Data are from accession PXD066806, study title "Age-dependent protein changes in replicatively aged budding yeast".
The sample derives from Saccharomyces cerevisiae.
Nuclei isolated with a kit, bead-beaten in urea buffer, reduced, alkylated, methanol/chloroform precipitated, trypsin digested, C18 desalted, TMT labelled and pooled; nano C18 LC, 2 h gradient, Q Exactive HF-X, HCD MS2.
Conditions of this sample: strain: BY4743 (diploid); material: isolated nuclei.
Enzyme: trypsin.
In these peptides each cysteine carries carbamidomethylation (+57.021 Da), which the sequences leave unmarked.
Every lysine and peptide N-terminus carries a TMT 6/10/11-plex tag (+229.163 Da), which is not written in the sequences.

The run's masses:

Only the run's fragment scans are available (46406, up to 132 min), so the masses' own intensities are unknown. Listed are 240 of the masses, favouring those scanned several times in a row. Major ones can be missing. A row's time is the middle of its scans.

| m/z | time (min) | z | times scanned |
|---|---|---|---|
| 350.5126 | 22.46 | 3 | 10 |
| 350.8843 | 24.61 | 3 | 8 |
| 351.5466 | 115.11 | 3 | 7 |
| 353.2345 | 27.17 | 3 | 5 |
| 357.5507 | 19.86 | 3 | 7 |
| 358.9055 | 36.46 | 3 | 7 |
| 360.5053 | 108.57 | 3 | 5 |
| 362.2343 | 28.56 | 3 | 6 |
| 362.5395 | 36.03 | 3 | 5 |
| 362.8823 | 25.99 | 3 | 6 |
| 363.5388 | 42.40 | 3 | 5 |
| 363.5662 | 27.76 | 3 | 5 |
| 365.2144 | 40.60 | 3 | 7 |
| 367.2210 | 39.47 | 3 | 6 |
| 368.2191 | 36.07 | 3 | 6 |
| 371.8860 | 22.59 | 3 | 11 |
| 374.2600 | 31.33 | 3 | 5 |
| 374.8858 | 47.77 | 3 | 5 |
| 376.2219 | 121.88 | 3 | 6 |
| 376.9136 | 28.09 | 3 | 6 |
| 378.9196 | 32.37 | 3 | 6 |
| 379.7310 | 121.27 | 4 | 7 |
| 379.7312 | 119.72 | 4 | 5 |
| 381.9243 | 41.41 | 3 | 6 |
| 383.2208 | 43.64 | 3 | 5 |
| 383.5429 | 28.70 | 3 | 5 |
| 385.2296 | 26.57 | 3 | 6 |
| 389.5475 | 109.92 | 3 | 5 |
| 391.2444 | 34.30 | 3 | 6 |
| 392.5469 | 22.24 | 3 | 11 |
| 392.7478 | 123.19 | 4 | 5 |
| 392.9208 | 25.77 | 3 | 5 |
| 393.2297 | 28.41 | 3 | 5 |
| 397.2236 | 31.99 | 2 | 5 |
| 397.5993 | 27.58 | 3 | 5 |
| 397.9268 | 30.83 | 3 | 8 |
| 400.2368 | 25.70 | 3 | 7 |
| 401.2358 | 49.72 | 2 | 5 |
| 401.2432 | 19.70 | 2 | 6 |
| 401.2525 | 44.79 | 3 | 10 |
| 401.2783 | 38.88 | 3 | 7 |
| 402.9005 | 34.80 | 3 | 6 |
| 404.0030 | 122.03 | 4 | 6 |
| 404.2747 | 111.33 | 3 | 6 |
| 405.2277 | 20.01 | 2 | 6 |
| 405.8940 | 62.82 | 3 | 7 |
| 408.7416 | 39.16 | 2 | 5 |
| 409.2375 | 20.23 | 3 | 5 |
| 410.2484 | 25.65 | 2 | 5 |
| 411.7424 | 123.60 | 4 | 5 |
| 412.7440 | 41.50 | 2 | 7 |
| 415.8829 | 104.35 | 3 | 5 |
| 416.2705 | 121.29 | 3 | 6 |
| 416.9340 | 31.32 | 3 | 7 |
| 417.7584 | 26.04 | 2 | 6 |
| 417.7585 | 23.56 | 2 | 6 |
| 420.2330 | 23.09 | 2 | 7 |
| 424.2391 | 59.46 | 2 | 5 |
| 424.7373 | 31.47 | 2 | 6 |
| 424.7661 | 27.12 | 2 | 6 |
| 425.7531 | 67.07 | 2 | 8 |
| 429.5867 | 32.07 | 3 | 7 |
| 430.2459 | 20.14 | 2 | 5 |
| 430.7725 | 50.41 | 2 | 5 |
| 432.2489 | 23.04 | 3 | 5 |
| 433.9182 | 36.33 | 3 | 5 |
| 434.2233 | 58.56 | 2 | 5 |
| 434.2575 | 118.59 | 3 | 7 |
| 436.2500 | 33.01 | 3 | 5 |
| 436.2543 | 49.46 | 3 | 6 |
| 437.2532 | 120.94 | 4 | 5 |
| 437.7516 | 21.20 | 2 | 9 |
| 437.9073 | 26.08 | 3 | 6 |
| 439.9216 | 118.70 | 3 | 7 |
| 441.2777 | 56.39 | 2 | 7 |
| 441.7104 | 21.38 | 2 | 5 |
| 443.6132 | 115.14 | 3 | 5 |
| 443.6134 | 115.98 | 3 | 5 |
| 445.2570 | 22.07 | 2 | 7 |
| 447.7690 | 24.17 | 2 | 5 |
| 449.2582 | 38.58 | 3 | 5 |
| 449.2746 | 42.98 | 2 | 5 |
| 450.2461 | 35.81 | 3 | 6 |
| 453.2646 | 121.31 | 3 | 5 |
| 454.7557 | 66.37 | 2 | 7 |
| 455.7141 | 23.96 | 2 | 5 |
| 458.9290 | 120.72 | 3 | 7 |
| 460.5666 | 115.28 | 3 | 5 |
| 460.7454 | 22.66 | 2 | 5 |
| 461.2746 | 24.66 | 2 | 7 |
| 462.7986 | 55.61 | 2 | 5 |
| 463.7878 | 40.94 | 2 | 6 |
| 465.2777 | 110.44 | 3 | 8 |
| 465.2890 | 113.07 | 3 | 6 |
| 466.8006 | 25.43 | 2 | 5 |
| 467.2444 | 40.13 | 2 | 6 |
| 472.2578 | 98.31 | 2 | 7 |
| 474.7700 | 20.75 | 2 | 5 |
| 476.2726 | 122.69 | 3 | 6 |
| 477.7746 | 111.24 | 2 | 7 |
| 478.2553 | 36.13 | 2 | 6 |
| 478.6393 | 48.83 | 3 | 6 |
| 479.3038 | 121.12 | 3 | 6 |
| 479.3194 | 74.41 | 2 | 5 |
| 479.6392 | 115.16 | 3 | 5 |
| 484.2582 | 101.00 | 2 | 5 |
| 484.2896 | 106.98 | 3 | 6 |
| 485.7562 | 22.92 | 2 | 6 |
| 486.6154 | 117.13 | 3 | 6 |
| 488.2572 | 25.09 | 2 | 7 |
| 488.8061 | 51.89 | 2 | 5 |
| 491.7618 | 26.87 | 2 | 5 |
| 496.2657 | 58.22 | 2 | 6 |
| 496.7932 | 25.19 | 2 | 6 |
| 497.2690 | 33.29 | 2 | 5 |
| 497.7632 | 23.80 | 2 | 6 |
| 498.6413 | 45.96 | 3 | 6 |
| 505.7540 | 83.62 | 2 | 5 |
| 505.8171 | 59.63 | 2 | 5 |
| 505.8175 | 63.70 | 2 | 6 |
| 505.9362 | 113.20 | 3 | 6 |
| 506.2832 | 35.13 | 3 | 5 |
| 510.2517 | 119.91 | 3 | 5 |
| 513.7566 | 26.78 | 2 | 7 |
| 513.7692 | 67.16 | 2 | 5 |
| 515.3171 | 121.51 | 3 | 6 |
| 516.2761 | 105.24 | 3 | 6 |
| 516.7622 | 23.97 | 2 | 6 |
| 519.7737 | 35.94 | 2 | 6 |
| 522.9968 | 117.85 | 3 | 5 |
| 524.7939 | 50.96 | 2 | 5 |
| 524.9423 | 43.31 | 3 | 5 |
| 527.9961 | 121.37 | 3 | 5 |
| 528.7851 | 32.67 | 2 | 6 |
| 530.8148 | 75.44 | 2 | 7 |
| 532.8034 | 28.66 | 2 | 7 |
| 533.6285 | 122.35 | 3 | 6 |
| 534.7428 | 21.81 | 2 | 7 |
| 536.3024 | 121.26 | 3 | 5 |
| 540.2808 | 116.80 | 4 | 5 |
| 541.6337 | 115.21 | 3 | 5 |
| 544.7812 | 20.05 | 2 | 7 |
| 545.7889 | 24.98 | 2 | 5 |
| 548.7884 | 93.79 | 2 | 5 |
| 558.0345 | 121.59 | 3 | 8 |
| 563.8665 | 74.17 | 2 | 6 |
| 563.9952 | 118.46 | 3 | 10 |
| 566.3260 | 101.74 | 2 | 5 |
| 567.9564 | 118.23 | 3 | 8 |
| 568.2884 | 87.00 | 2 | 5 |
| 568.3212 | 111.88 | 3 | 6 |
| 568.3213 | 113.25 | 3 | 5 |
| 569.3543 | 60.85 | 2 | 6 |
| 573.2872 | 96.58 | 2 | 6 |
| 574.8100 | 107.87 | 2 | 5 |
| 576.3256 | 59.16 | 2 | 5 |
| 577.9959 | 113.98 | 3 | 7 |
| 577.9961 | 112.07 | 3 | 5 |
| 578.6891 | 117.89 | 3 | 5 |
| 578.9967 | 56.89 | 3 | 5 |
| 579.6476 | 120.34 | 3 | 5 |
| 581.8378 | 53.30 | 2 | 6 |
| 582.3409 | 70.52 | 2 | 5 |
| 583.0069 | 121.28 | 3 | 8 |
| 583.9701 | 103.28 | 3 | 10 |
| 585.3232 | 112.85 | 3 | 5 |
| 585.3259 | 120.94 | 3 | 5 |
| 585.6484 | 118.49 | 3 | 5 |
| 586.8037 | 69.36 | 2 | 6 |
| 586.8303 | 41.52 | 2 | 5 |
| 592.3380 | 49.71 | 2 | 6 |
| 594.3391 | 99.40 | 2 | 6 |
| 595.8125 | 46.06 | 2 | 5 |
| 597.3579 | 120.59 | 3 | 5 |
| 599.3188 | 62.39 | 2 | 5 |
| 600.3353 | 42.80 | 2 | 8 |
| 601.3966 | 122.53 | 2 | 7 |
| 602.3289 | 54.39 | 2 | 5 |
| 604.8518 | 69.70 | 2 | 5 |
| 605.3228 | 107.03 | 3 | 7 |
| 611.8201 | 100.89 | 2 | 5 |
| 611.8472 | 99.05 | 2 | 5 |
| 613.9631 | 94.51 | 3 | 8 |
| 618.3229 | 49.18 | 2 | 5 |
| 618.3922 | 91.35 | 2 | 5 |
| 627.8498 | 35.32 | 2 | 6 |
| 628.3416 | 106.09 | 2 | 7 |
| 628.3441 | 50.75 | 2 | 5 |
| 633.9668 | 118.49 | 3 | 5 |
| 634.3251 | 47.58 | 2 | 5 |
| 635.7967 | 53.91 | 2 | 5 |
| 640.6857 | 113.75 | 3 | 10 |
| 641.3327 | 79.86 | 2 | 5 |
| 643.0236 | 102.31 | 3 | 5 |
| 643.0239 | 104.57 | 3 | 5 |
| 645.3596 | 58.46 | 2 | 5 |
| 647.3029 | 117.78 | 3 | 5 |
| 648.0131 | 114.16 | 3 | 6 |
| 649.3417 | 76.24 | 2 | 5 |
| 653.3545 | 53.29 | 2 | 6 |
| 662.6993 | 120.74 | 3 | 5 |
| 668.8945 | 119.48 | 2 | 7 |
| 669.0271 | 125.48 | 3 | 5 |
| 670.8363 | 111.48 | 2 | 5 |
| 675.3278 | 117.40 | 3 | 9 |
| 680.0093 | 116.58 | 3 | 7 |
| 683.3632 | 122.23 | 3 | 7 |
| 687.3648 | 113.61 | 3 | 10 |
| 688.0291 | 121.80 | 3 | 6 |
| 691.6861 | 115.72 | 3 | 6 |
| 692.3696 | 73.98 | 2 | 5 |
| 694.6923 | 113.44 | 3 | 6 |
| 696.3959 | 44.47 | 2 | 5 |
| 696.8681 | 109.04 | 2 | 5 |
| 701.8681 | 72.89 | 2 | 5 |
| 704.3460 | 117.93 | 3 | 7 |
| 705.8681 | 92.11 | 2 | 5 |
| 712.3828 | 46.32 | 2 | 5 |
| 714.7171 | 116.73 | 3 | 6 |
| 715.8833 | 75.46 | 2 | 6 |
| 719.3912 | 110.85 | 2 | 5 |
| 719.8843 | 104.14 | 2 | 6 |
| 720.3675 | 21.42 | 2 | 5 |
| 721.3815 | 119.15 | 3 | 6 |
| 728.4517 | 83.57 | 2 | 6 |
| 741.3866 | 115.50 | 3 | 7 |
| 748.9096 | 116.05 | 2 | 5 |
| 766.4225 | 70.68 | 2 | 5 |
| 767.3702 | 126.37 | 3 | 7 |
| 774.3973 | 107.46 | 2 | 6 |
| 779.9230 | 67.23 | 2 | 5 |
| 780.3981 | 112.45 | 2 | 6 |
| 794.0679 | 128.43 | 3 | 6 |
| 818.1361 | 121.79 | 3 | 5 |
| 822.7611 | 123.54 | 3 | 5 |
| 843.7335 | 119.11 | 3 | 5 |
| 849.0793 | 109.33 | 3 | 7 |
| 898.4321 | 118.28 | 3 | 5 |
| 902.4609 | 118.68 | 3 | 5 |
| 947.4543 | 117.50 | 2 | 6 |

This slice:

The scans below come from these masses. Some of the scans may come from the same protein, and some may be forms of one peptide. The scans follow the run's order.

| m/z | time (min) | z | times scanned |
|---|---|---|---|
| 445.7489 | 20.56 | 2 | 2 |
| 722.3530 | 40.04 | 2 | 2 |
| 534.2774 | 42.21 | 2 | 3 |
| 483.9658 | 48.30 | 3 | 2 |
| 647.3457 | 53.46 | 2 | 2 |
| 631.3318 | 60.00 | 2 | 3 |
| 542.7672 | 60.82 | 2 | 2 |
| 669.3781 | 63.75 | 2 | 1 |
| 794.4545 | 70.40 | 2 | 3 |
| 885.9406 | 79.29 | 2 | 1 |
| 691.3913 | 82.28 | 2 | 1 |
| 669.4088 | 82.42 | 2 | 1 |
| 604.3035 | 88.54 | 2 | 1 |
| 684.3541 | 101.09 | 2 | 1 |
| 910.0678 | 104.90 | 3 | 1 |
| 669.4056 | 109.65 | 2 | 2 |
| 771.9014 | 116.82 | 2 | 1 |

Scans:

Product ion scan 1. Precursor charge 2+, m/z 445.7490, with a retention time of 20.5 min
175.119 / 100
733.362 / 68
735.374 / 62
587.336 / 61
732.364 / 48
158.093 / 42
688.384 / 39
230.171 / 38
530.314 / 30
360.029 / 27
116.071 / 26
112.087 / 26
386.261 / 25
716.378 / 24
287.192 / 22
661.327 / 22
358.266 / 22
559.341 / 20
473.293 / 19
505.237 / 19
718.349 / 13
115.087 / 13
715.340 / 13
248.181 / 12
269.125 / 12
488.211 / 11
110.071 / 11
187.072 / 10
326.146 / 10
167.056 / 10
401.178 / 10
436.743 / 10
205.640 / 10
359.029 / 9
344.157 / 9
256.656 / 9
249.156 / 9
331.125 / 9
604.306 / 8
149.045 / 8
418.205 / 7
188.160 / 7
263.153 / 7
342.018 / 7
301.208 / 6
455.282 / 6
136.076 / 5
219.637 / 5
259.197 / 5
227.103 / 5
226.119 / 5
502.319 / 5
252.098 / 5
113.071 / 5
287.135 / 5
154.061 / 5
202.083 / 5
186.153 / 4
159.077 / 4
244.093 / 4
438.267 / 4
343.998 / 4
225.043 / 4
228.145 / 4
Leading candidate: GVSGGER [near certain, 99%]
Peaks accounted for:
y1: 175.119
b5: 587.336
y1-NH3: 158.093
a6: 688.384
tag ion: 230.171
b4: 530.314
imm R-NH3: 112.087
b2: 386.261
b6: 716.378
b1: 287.192
a2: 358.266
a5: 559.341
b3: 473.293
y5: 505.237
y5-NH3: 488.211
int. GE: 187.072
y4-NH3: 401.178
prec-H2O 2+: 436.743
y3-NH3: 344.157
int. SGGE: 331.125
y6: 604.306
y4: 418.205
b3-H2O: 455.282
a1: 259.197
a4: 502.319
y2-NH3: 287.135
int. SGG: 202.083
int. GE-CO: 159.077
int. GGE: 244.093

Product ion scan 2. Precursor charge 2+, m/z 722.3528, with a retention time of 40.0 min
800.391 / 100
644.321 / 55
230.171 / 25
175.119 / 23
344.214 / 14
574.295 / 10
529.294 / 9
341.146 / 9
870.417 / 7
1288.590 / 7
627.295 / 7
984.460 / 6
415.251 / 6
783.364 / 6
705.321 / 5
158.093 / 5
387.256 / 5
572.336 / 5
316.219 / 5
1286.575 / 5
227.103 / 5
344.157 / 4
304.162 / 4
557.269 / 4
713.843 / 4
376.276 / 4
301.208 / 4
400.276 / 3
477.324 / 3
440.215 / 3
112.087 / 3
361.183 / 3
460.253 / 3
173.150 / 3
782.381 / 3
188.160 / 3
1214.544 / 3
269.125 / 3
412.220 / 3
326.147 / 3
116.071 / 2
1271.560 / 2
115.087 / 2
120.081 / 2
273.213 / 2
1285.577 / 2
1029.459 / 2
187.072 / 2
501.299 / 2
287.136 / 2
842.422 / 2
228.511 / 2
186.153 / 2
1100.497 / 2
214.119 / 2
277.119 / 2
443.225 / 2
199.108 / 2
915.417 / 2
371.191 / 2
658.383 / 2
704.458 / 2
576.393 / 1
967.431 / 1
Leading candidate: NANDPENVGER [near certain, 99%]
Peaks accounted for:
y7: 800.391
b4: 644.321
tag ion: 230.171
y1: 175.119
b1: 344.214
y5: 574.295
b3: 529.294
int. PEN: 341.146
b6: 870.417
b4-NH3: 627.295
b7: 984.460
b2: 415.251
y7-NH3: 783.364
y1-NH3: 158.093
a2: 387.256
a1: 316.219
int. PE: 227.103
y3-NH3: 344.157
y2: 304.162
y5-NH3: 557.269
prec-NH3 2+: 713.843
int. PENV: 440.215
imm R-NH3: 112.087
y3: 361.183
y4: 460.253
y7-H2O: 782.381
y9: 1029.459
int. GE: 187.072
a3: 501.299
y2-NH3: 287.136
a6: 842.422
y10: 1100.497
int. NV: 214.119
y4-NH3: 443.225
int. PE-CO: 199.108
y8: 915.417
b7-NH3: 967.431

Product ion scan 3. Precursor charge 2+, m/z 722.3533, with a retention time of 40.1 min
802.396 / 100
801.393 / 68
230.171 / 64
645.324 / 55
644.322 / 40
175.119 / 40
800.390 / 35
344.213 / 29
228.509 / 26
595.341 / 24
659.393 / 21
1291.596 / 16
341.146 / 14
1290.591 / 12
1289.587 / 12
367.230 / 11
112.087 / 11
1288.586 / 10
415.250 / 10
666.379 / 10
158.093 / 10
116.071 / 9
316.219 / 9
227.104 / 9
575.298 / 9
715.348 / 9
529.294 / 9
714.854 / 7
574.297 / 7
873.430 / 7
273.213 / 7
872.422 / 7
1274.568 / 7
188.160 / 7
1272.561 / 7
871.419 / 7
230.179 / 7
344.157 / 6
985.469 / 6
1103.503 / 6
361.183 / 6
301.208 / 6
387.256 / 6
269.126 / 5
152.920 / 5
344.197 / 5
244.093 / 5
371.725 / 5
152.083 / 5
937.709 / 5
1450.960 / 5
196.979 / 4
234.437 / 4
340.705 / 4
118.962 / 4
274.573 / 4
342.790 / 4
The same precursor as scan 2 and at about the same time. Recurring here: that scan's b1, b2, b3, b4, y1, y3, y5 and y7.
Leading candidate: NANDPENVGER [near certain, 99%]
Peaks accounted for:
tag ion: 230.171
b4: 644.322
y1: 175.119
y7: 800.390
b1: 344.213
int. PEN: 341.146
imm R-NH3: 112.087
b2: 415.250
y1-NH3: 158.093
a1: 316.219
b3: 529.294
y5: 574.297
y3-NH3: 344.157
y3: 361.183
a2: 387.256

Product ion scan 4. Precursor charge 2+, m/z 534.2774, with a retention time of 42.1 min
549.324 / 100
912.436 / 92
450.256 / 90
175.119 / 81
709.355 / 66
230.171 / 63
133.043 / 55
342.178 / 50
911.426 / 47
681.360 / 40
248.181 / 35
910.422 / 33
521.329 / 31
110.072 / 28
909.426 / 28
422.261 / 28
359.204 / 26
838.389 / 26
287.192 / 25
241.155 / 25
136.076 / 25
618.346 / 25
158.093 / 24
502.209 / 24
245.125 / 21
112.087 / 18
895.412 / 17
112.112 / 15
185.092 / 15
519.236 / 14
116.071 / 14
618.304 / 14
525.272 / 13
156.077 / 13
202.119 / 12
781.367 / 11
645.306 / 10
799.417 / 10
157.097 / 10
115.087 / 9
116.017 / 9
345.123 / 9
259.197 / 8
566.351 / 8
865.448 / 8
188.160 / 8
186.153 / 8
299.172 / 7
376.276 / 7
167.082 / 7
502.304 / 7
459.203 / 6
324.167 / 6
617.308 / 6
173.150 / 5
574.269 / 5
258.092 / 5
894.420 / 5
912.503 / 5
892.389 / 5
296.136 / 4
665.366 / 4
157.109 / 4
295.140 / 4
Leading candidate: GYVCPSR [very likely, 95%]
Peaks accounted for:
b3: 549.324
b2: 450.256
y1: 175.119
b4: 709.355
tag ion: 230.171
imm C(cam): 133.043
y3-NH3: 342.178
a4: 681.360
a3: 521.329
a2: 422.261
y3: 359.204
b1: 287.192
imm Y: 136.076
y1-NH3: 158.093
y4-NH3: 502.209
y2-NH3: 245.125
imm R-NH3: 112.087
int. PS: 185.092
y4: 519.236
y5: 618.304
prec-H2O 2+: 525.272
y6: 781.367
int. PS-CO: 157.097
int. CPS: 345.123
a1: 259.197
int. PS-H2O: 167.082
int. CP: 258.092
y1-H2O: 157.109

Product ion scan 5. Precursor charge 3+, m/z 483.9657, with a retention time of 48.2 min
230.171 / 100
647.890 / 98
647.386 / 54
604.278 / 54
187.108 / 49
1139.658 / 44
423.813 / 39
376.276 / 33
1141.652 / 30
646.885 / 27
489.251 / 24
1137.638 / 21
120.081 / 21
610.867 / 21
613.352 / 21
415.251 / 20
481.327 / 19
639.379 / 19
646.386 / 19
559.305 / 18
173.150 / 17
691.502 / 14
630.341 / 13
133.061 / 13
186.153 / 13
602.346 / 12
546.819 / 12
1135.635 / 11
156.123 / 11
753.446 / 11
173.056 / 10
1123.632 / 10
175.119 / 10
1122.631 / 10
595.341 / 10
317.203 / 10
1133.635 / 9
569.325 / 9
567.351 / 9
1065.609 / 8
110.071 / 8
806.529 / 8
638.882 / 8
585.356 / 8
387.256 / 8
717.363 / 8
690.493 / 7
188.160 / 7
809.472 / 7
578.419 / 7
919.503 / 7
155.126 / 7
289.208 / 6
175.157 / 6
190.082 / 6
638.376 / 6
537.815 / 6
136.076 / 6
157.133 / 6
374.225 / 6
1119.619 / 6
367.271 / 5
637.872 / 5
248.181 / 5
Leading candidate: SGDDIKK [near certain, 99%]
Peaks accounted for:
tag ion: 230.171
b4: 604.278
y3 2+: 423.813
y1: 376.276
b3: 489.251
y4 2+: 481.327
b1: 317.203
y6 2+: 567.351
b5: 717.363
a1: 289.208
b6 2+: 537.815
b2: 374.225
y2 2+: 367.271

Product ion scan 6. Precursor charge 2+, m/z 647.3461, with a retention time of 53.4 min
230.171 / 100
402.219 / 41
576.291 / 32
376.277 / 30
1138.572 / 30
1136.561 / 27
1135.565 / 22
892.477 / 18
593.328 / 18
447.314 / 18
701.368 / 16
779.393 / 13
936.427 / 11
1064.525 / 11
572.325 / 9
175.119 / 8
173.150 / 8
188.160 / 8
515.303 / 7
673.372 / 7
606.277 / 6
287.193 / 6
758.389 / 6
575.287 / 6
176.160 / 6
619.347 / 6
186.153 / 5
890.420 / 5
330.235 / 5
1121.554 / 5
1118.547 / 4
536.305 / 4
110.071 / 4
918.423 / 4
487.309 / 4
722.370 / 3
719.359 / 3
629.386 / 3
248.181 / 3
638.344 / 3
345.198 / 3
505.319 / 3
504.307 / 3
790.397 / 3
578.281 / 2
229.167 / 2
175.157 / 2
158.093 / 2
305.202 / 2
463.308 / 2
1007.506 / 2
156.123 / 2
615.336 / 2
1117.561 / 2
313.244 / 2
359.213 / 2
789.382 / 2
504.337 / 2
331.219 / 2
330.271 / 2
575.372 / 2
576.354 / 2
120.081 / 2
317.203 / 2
Leading candidate: GDLGEGCK [near certain, 99%]
Peaks accounted for:
tag ion: 230.171
b2: 402.219
y1: 376.277
y6: 892.477
y3: 593.328
b5: 701.368
y5: 779.393
b4: 572.325
b3: 515.303
a5: 673.372
b1: 287.193
b6: 758.389
a7: 890.420
y2: 536.305
b7: 918.423
a3: 487.309
y4: 722.370
prec-H2O 2+: 638.344
y7: 1007.506

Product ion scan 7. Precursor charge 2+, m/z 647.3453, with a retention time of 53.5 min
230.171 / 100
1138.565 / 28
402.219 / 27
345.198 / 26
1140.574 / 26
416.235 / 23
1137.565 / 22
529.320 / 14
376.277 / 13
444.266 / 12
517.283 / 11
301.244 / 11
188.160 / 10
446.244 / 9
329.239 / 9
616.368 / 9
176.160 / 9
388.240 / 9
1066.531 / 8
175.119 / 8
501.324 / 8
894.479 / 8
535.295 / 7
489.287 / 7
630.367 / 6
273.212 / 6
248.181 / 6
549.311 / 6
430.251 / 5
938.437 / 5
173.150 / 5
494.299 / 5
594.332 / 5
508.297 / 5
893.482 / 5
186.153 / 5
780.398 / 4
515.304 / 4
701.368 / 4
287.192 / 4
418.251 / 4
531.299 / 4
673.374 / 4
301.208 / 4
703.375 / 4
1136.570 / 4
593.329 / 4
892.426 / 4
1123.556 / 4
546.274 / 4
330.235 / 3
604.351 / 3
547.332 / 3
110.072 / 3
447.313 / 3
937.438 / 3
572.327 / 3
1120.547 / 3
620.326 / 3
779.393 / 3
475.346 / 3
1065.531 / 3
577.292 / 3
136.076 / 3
Same precursor as scan 6 and at about the same time. Shared peaks include that scan's b1, b2, b3, b4, b5, y1, y3 and y5.
Leading candidate: GDLGEGCK [likely, 70%]
Peaks accounted for:
tag ion: 230.171
b2: 402.219
y1: 376.277
b3: 515.304
b5: 701.368
b1: 287.192
a5: 673.374
y3: 593.329
b4: 572.327
y5: 779.393

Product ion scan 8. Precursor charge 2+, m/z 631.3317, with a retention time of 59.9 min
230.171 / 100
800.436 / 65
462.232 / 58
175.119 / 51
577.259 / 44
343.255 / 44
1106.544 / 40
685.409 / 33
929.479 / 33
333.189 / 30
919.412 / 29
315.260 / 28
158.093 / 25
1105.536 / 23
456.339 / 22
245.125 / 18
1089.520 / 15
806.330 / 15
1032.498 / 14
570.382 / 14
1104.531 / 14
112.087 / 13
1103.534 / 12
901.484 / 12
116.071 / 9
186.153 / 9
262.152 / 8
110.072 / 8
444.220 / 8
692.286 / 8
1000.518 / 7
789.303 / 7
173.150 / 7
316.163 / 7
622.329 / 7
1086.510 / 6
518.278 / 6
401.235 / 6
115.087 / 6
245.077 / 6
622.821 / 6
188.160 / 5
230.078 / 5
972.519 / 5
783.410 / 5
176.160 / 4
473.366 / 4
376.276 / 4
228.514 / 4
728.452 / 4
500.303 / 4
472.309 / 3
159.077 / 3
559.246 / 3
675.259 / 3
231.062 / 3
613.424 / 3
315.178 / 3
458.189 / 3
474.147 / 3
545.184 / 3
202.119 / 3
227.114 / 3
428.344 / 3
Leading candidate: LLNDDEASR [near certain, 99%]
Peaks accounted for:
tag ion: 230.171
b5: 800.436
y4: 462.232
y1: 175.119
y5: 577.259
b1: 343.255
b4: 685.409
b6: 929.479
y3: 333.189
y8: 919.412
a1: 315.260
y1-NH3: 158.093
b2: 456.339
y2-NH3: 245.125
y7: 806.330
b3: 570.382
imm R-NH3: 112.087
a6: 901.484
y2: 262.152
y4-H2O: 444.220
y6: 692.286
b7: 1000.518
y7-NH3: 789.303
y3-NH3: 316.163
prec-H2O 2+: 622.329
int. DE: 245.077
prec-NH3 2+: 622.821
int. ND: 230.078
a7: 972.519
b5-NH3: 783.410
int. AS: 159.077
y5-H2O: 559.246
y6-NH3: 675.259
int. DD: 231.062
y3-H2O: 315.178
int. LNDD: 458.189
int. NDDE: 474.147
a2: 428.344

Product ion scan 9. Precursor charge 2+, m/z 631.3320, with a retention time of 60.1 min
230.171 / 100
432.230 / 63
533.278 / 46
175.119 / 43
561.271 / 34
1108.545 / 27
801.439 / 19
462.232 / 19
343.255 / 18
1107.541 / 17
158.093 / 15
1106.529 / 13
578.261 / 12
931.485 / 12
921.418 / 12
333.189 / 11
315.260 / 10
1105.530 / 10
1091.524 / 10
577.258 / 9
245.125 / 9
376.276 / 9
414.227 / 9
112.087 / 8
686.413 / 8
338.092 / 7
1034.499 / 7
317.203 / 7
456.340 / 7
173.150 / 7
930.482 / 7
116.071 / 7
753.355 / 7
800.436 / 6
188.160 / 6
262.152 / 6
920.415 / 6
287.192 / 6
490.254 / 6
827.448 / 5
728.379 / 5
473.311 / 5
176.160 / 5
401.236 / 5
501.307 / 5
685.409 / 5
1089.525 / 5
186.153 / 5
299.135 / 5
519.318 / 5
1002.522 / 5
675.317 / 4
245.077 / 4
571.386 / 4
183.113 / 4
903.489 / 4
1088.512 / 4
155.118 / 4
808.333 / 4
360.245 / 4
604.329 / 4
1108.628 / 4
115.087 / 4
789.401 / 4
The same precursor as scan 8 and at about the same time. Recurring here: scan 8's b2, b4, b5, y1, y2, y3, y4 and y5.
Leading candidate: LLNDDEASR [near certain, 99%]
Peaks accounted for:
tag ion: 230.171
y1: 175.119
y4: 462.232
b1: 343.255
y1-NH3: 158.093
y3: 333.189
a1: 315.260
y5: 577.258
y2-NH3: 245.125
imm R-NH3: 112.087
b2: 456.340
b5: 800.436
y2: 262.152
b4: 685.409

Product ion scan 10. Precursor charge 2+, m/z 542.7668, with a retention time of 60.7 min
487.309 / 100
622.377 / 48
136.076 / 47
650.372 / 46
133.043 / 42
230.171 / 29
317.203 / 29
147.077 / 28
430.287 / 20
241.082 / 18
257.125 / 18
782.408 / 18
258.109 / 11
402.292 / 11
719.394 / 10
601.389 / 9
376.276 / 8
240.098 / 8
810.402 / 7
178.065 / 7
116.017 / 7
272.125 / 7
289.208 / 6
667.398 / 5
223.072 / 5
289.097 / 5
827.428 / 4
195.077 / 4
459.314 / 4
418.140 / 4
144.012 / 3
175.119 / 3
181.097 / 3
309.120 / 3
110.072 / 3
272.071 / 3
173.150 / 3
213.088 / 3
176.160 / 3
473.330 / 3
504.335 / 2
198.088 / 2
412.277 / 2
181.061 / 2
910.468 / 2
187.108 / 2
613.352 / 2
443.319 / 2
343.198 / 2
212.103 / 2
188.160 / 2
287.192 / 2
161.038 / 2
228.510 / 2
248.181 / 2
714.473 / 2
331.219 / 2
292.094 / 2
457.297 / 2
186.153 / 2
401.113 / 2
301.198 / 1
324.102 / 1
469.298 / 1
Leading candidate: SIGYCQQ [near certain, 98%]
Peaks accounted for:
b3: 487.309
a4: 622.377
imm Y: 136.076
b4: 650.372
imm C(cam): 133.043
tag ion: 230.171
b1: 317.203
y1: 147.077
b2: 430.287
y2-H2O: 257.125
a5: 782.408
y2-NH3: 258.109
a2: 402.292
b5: 810.402
a1: 289.208
int. CQ: 289.097
a3: 459.314
y3-NH3: 418.140
b2-H2O: 412.277
int. YC: 324.102
b3-H2O: 469.298

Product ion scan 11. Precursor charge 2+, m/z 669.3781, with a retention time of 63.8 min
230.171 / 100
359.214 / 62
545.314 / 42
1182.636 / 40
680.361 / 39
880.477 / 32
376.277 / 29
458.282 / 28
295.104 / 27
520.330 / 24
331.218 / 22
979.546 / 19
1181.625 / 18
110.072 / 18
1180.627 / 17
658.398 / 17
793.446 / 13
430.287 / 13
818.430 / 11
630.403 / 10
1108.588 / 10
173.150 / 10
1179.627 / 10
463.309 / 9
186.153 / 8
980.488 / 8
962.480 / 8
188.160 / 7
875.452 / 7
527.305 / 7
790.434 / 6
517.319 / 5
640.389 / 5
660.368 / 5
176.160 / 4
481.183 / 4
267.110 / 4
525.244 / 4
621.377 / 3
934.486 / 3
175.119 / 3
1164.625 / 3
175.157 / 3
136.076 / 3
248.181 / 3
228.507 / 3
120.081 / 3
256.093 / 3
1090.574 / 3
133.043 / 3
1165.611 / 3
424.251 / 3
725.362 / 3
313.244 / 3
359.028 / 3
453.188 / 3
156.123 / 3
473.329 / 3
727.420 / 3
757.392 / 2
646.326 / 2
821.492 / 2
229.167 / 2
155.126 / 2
Leading candidate: EVSICGSK [near certain, 99%]
Peaks accounted for:
tag ion: 230.171
b1: 359.214
b3: 545.314
y4: 680.361
y6: 880.477
y1: 376.277
b2: 458.282
y3: 520.330
a1: 331.218
y7: 979.546
b4: 658.398
y5: 793.446
a2: 430.287
b5: 818.430
a4: 630.403
y2: 463.309
b7: 962.480
b6: 875.452
b3-H2O: 527.305
a5: 790.434
a3: 517.319
b4-H2O: 640.389
a7: 934.486
imm C(cam): 133.043

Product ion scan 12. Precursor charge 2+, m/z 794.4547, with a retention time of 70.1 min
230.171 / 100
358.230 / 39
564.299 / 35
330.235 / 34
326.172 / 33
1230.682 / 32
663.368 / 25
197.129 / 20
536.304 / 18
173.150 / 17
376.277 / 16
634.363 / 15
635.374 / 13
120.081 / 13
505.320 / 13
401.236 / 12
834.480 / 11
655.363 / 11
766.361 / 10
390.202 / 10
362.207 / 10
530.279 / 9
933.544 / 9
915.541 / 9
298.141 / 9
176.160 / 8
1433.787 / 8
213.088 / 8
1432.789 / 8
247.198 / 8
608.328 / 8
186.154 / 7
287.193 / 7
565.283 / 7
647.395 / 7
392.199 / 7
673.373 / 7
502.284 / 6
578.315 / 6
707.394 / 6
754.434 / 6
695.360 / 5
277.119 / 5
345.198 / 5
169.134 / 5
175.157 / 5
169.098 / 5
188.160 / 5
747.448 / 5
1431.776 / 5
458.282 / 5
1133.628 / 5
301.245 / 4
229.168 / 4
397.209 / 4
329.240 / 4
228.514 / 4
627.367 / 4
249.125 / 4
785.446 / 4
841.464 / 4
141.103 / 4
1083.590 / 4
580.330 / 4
Leading candidate: QPAEVSIEEK [near certain, 99%]
Peaks accounted for:
tag ion: 230.171
b1: 358.230
a1: 330.235
y9: 1230.682
y1: 376.277
y3: 634.363
y2: 505.320
y5: 834.480
b4: 655.363
y6: 933.544
y6-H2O: 915.541
int. PAE: 298.141
b5: 754.434
y4: 747.448
y8: 1133.628
int. PAEV: 397.209
a4: 627.367
prec-H2O 2+: 785.446
b6: 841.464
b8: 1083.590

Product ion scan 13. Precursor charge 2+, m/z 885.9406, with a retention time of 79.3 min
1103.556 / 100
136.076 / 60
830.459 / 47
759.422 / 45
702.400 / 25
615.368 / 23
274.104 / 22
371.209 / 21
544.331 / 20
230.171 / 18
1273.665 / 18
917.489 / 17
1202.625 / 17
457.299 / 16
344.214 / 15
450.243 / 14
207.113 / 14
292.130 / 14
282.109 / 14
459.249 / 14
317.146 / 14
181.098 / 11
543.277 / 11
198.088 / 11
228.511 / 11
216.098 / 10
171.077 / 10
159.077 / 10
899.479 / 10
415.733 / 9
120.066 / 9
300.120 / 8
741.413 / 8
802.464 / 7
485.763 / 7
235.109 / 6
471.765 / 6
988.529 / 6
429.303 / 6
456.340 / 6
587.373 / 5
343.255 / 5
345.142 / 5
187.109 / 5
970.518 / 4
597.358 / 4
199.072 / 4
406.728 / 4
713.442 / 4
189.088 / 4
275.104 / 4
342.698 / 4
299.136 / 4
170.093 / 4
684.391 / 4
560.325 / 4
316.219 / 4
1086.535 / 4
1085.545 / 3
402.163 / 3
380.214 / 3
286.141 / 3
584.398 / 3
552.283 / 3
Leading candidate: NLSASGASADVAYQST [near certain, 99%]
Peaks accounted for:
b10: 1103.556
imm Y: 136.076
b7: 830.459
b6: 759.422
b5: 702.400
b4: 615.368
int. SAD: 274.104
b3: 544.331
tag ion: 230.171
b12: 1273.665
b8: 917.489
b11: 1202.625
b2: 457.299
b1: 344.214
int. AY-CO: 207.113
int. YQ: 292.130
y3-H2O: 317.146
int. QS-H2O: 198.088
int. QS: 216.098
int. SA: 159.077
b8-H2O: 899.479
y1: 120.066
b6-H2O: 741.413
a7: 802.464
int. AY: 235.109
b9: 988.529
a2: 429.303
a4: 587.373
int. ASAD: 345.142
b9-H2O: 970.518
b4-H2O: 597.358
y2-H2O: 189.088
b5-H2O: 684.391
a1: 316.219
b10-NH3: 1086.535
b10-H2O: 1085.545
int. ADV: 286.141

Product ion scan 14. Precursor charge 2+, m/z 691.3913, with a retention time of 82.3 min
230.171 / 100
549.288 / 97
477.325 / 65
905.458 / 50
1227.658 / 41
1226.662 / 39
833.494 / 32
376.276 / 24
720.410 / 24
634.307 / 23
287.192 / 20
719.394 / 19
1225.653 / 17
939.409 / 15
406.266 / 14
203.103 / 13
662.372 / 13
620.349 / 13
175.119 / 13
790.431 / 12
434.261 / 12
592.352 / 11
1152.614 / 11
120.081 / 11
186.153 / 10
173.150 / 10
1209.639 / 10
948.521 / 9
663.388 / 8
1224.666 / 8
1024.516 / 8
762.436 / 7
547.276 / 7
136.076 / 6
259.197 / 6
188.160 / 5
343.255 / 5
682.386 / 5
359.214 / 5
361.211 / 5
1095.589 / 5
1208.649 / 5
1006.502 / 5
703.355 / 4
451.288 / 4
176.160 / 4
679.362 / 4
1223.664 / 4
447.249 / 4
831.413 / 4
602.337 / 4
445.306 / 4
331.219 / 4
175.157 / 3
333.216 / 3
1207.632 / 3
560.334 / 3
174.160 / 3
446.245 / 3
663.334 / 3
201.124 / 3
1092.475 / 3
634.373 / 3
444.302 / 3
Leading candidate: GFDLGADTK [near certain, 99%]
Peaks accounted for:
tag ion: 230.171
b3: 549.288
y2: 477.325
b7: 905.458
y6: 833.494
y1: 376.276
y5: 720.410
b1: 287.192
b5: 719.394
a2: 406.266
b4: 662.372
b6: 790.431
b2: 434.261
y3: 592.352
imm F: 120.081
y7: 948.521
y4: 663.388
a6: 762.436
a1: 259.197
prec-H2O 2+: 682.386
y8: 1095.589
b8: 1006.502
a4: 634.373

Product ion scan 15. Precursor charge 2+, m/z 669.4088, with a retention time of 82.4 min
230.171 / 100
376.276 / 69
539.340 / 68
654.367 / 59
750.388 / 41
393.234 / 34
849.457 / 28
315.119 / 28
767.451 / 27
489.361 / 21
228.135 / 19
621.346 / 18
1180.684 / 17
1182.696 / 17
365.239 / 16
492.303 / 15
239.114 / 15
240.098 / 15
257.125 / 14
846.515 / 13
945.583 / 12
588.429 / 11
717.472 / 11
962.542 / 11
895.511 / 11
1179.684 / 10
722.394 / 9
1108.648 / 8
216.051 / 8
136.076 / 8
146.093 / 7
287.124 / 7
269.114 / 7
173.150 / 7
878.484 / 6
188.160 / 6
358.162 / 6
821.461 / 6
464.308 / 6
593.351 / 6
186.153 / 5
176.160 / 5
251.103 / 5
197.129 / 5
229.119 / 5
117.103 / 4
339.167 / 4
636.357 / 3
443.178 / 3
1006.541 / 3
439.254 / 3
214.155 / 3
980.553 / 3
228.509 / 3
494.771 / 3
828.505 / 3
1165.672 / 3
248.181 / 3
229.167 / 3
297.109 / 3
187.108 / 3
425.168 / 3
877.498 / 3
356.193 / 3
Leading candidate: YVEEVIK [near certain, 99%]
Peaks accounted for:
tag ion: 230.171
y1: 376.276
b4: 750.388
b1: 393.234
b5: 849.457
y2: 489.361
b3: 621.346
a1: 365.239
b2: 492.303
y5: 846.515
y6: 945.583
y3: 588.429
y4: 717.472
b6: 962.542
a4: 722.394
imm Y: 136.076
int. VEE: 358.162
a5: 821.461
a2: 464.308
a3: 593.351
y5-H2O: 828.505

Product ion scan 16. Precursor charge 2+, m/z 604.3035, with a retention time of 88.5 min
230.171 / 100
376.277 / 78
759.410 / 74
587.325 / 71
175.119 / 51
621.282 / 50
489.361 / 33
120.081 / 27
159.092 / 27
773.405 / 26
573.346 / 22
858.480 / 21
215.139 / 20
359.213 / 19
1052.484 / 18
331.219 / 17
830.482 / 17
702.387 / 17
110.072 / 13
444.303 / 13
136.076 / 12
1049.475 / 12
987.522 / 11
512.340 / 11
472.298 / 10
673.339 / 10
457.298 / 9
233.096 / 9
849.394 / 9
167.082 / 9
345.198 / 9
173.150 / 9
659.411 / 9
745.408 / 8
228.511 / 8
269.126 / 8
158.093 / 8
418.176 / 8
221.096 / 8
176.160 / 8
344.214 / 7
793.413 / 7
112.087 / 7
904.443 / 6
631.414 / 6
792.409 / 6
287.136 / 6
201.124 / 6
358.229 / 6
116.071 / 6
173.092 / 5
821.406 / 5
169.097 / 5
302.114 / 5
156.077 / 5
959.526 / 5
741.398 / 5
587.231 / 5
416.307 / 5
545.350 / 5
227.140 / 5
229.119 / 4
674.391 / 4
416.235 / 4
Leading candidate: ELDWMER [near certain, 99%]
Peaks accounted for:
tag ion: 230.171
b3: 587.325
y1: 175.119
y4: 621.282
imm W: 159.092
b4: 773.405
b1: 359.213
a1: 331.219
a2: 444.303
b2: 472.298
y6: 849.394
a4: 745.408
y1-NH3: 158.093
y3-NH3: 418.176
imm R-NH3: 112.087
b5: 904.443
y2-NH3: 287.136

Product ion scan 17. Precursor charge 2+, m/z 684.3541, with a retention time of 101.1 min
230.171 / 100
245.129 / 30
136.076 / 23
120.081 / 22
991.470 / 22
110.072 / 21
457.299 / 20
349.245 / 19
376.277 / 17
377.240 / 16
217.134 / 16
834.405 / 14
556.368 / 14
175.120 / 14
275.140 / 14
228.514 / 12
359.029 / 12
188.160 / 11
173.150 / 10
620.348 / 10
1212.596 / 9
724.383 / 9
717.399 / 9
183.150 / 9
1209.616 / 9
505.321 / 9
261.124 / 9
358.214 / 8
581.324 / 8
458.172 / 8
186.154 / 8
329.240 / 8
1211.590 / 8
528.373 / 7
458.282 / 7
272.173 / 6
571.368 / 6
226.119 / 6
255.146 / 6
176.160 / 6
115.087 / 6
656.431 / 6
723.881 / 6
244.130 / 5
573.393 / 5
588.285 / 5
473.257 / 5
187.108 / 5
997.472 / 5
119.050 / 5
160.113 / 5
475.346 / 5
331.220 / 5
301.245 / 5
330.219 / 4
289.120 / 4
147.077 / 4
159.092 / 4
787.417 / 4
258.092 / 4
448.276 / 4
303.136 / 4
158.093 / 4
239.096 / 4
Leading candidate: FPCAEYVPR [near certain, 99%]
Peaks accounted for:
tag ion: 230.171
imm Y: 136.076
imm F: 120.081
y8: 991.470
a1: 349.245
b1: 377.240
b5: 834.405
y1: 175.120
int. PCAE: 458.172
y2: 272.173
y2-NH3: 255.146
b6: 997.472
y1-NH3: 158.093

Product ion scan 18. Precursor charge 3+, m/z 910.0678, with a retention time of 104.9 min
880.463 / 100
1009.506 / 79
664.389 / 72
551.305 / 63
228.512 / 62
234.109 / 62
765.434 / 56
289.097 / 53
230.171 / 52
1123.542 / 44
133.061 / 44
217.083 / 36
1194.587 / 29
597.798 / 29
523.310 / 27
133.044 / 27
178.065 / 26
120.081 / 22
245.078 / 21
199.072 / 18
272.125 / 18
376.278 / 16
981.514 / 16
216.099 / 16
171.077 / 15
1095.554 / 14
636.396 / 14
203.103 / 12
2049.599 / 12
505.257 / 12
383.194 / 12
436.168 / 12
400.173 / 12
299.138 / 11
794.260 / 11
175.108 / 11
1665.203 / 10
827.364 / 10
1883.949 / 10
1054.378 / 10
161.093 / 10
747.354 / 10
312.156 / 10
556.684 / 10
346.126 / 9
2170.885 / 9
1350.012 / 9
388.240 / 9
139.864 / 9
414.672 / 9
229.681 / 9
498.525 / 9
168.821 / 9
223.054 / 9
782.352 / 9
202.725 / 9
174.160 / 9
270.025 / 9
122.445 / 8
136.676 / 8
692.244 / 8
Leading candidate: TGYLTDENATDTCSFCQISTTN [very likely, 90%]
Peaks accounted for:
b6: 880.463
b7: 1009.506
b4: 664.389
b3: 551.305
y2: 234.109
b5: 765.434
int. CQ: 289.097
tag ion: 230.171
b8: 1123.542
y1: 133.061
y2-NH3: 217.083
b9: 1194.587
a3: 523.310
imm C(cam): 133.044
imm F: 120.081
int. DE: 245.078
a7: 981.514
y2-H2O: 216.099
a8: 1095.554
a4: 636.396
int. TT: 203.103
int. FCQ: 436.168
int. TT-CO: 175.108
int. TDE: 346.126
b2: 388.240

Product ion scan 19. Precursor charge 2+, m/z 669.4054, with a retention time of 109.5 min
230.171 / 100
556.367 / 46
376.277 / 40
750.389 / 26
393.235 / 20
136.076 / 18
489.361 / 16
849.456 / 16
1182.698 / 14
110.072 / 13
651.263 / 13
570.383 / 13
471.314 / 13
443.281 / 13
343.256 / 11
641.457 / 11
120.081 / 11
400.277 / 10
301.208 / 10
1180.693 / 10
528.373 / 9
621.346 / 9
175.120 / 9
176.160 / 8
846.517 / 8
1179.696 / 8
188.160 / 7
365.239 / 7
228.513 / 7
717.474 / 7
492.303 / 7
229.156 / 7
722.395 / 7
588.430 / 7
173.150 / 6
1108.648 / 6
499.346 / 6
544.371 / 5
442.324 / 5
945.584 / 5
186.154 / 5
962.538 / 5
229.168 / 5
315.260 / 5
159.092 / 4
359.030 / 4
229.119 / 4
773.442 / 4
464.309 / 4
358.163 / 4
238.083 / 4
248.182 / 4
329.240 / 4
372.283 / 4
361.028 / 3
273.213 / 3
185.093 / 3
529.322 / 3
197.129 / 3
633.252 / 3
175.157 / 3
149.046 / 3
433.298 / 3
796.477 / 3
Same precursor as scan 15, but 27 min later. Recurring here: scan 15's b5, b6, y1, y2, y3, y4, y5 and y6.
Leading candidate: YVEEVIK [near certain, 99%]
Peaks accounted for:
tag ion: 230.171
y1: 376.277
b4: 750.389
b1: 393.235
imm Y: 136.076
y2: 489.361
b5: 849.456
b3: 621.346
y5: 846.517
a1: 365.239
y4: 717.474
b2: 492.303
a4: 722.395
y3: 588.430
y6: 945.584
b6: 962.538
a2: 464.309
int. VEE: 358.163

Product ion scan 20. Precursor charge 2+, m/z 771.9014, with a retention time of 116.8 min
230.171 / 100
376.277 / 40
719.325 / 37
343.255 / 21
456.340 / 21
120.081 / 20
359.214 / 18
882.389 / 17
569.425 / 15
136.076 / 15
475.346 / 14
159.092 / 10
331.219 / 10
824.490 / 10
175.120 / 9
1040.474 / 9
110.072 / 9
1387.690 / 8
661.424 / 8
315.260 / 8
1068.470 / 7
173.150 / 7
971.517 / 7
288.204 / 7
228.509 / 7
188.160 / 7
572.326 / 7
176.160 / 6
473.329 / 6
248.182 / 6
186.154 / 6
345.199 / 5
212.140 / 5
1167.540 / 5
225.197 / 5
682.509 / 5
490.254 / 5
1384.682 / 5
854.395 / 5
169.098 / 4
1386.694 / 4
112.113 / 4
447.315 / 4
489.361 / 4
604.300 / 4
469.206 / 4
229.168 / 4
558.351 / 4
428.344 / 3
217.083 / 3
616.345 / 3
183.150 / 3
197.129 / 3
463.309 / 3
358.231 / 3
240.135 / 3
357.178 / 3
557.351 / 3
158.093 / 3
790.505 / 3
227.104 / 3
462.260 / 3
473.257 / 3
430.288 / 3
Leading candidate: EMNDYWVK [near certain, 99%]
Peaks accounted for:
tag ion: 230.171
y1: 376.277
b4: 719.325
b1: 359.214
b5: 882.389
imm Y: 136.076
y2: 475.346
imm W: 159.092
a1: 331.219
y4: 824.490
a6: 1040.474
y3: 661.424
b6: 1068.470
b7: 1167.540
b2: 490.254
a5: 854.395
b3: 604.300
a2: 462.260

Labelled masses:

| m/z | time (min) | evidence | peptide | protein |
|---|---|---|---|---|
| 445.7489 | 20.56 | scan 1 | GVSGGER | PDR5 (or a close relative) |
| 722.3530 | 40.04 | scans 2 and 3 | NANDPENVGER | PDR5 |
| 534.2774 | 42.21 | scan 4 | GYVCPSR | PDR5 |
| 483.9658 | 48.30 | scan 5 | SGDDIKK | PDR5 |
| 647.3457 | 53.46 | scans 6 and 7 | GDLGEGCK | PDR5 (or a close relative) |
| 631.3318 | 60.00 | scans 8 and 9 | LLNDDEASR | PDR5 |
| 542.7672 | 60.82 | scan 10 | SIGYCQQ | PDR5 (or a close relative) |
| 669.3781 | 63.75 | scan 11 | EVSICGSK | PDR5 (or a close relative) |
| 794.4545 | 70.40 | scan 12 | QPAEVSIEEK | PDR5 |
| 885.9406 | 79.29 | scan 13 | NLSASGASADVAYQST | PDR5 |
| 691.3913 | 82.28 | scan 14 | GFDLGADTK | PDR5 |
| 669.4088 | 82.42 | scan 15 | YVEEVIK | PDR5 (or a close relative) |
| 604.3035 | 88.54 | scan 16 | ELDWMER | PDR5 (or a close relative) |
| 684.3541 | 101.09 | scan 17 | FPCAEYVPR | PDR5 |
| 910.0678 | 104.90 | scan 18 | TGYLTDENATDTCSFCQISTTN | PDR5 |
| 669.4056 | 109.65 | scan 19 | YVEEVIK | PDR5 (or a close relative) |
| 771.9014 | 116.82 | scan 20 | EMNDYWVK | PDR5 |

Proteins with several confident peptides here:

- Scans 1, 2, 3, 4, 5, 6, 8, 9, 10, 11, 12, 13, 14, 15, 16, 17, 18, 19 and 20: 16 peptides of Pleiotropic ABC efflux transporter of multiple drugs (PDR5, P33302). These scans cover residues 133-148, 212-220, 227-233, 308-314, 321-328, 405-411, 446-453, 468-476, 720-728, 826-836, 945-951, 973-982, 985-991, 1094-1101, 1157-1163 and 1440-1461 of its 1511 residues. 6 of the peptides could also come from a close relative. Scan 7 may belong here too.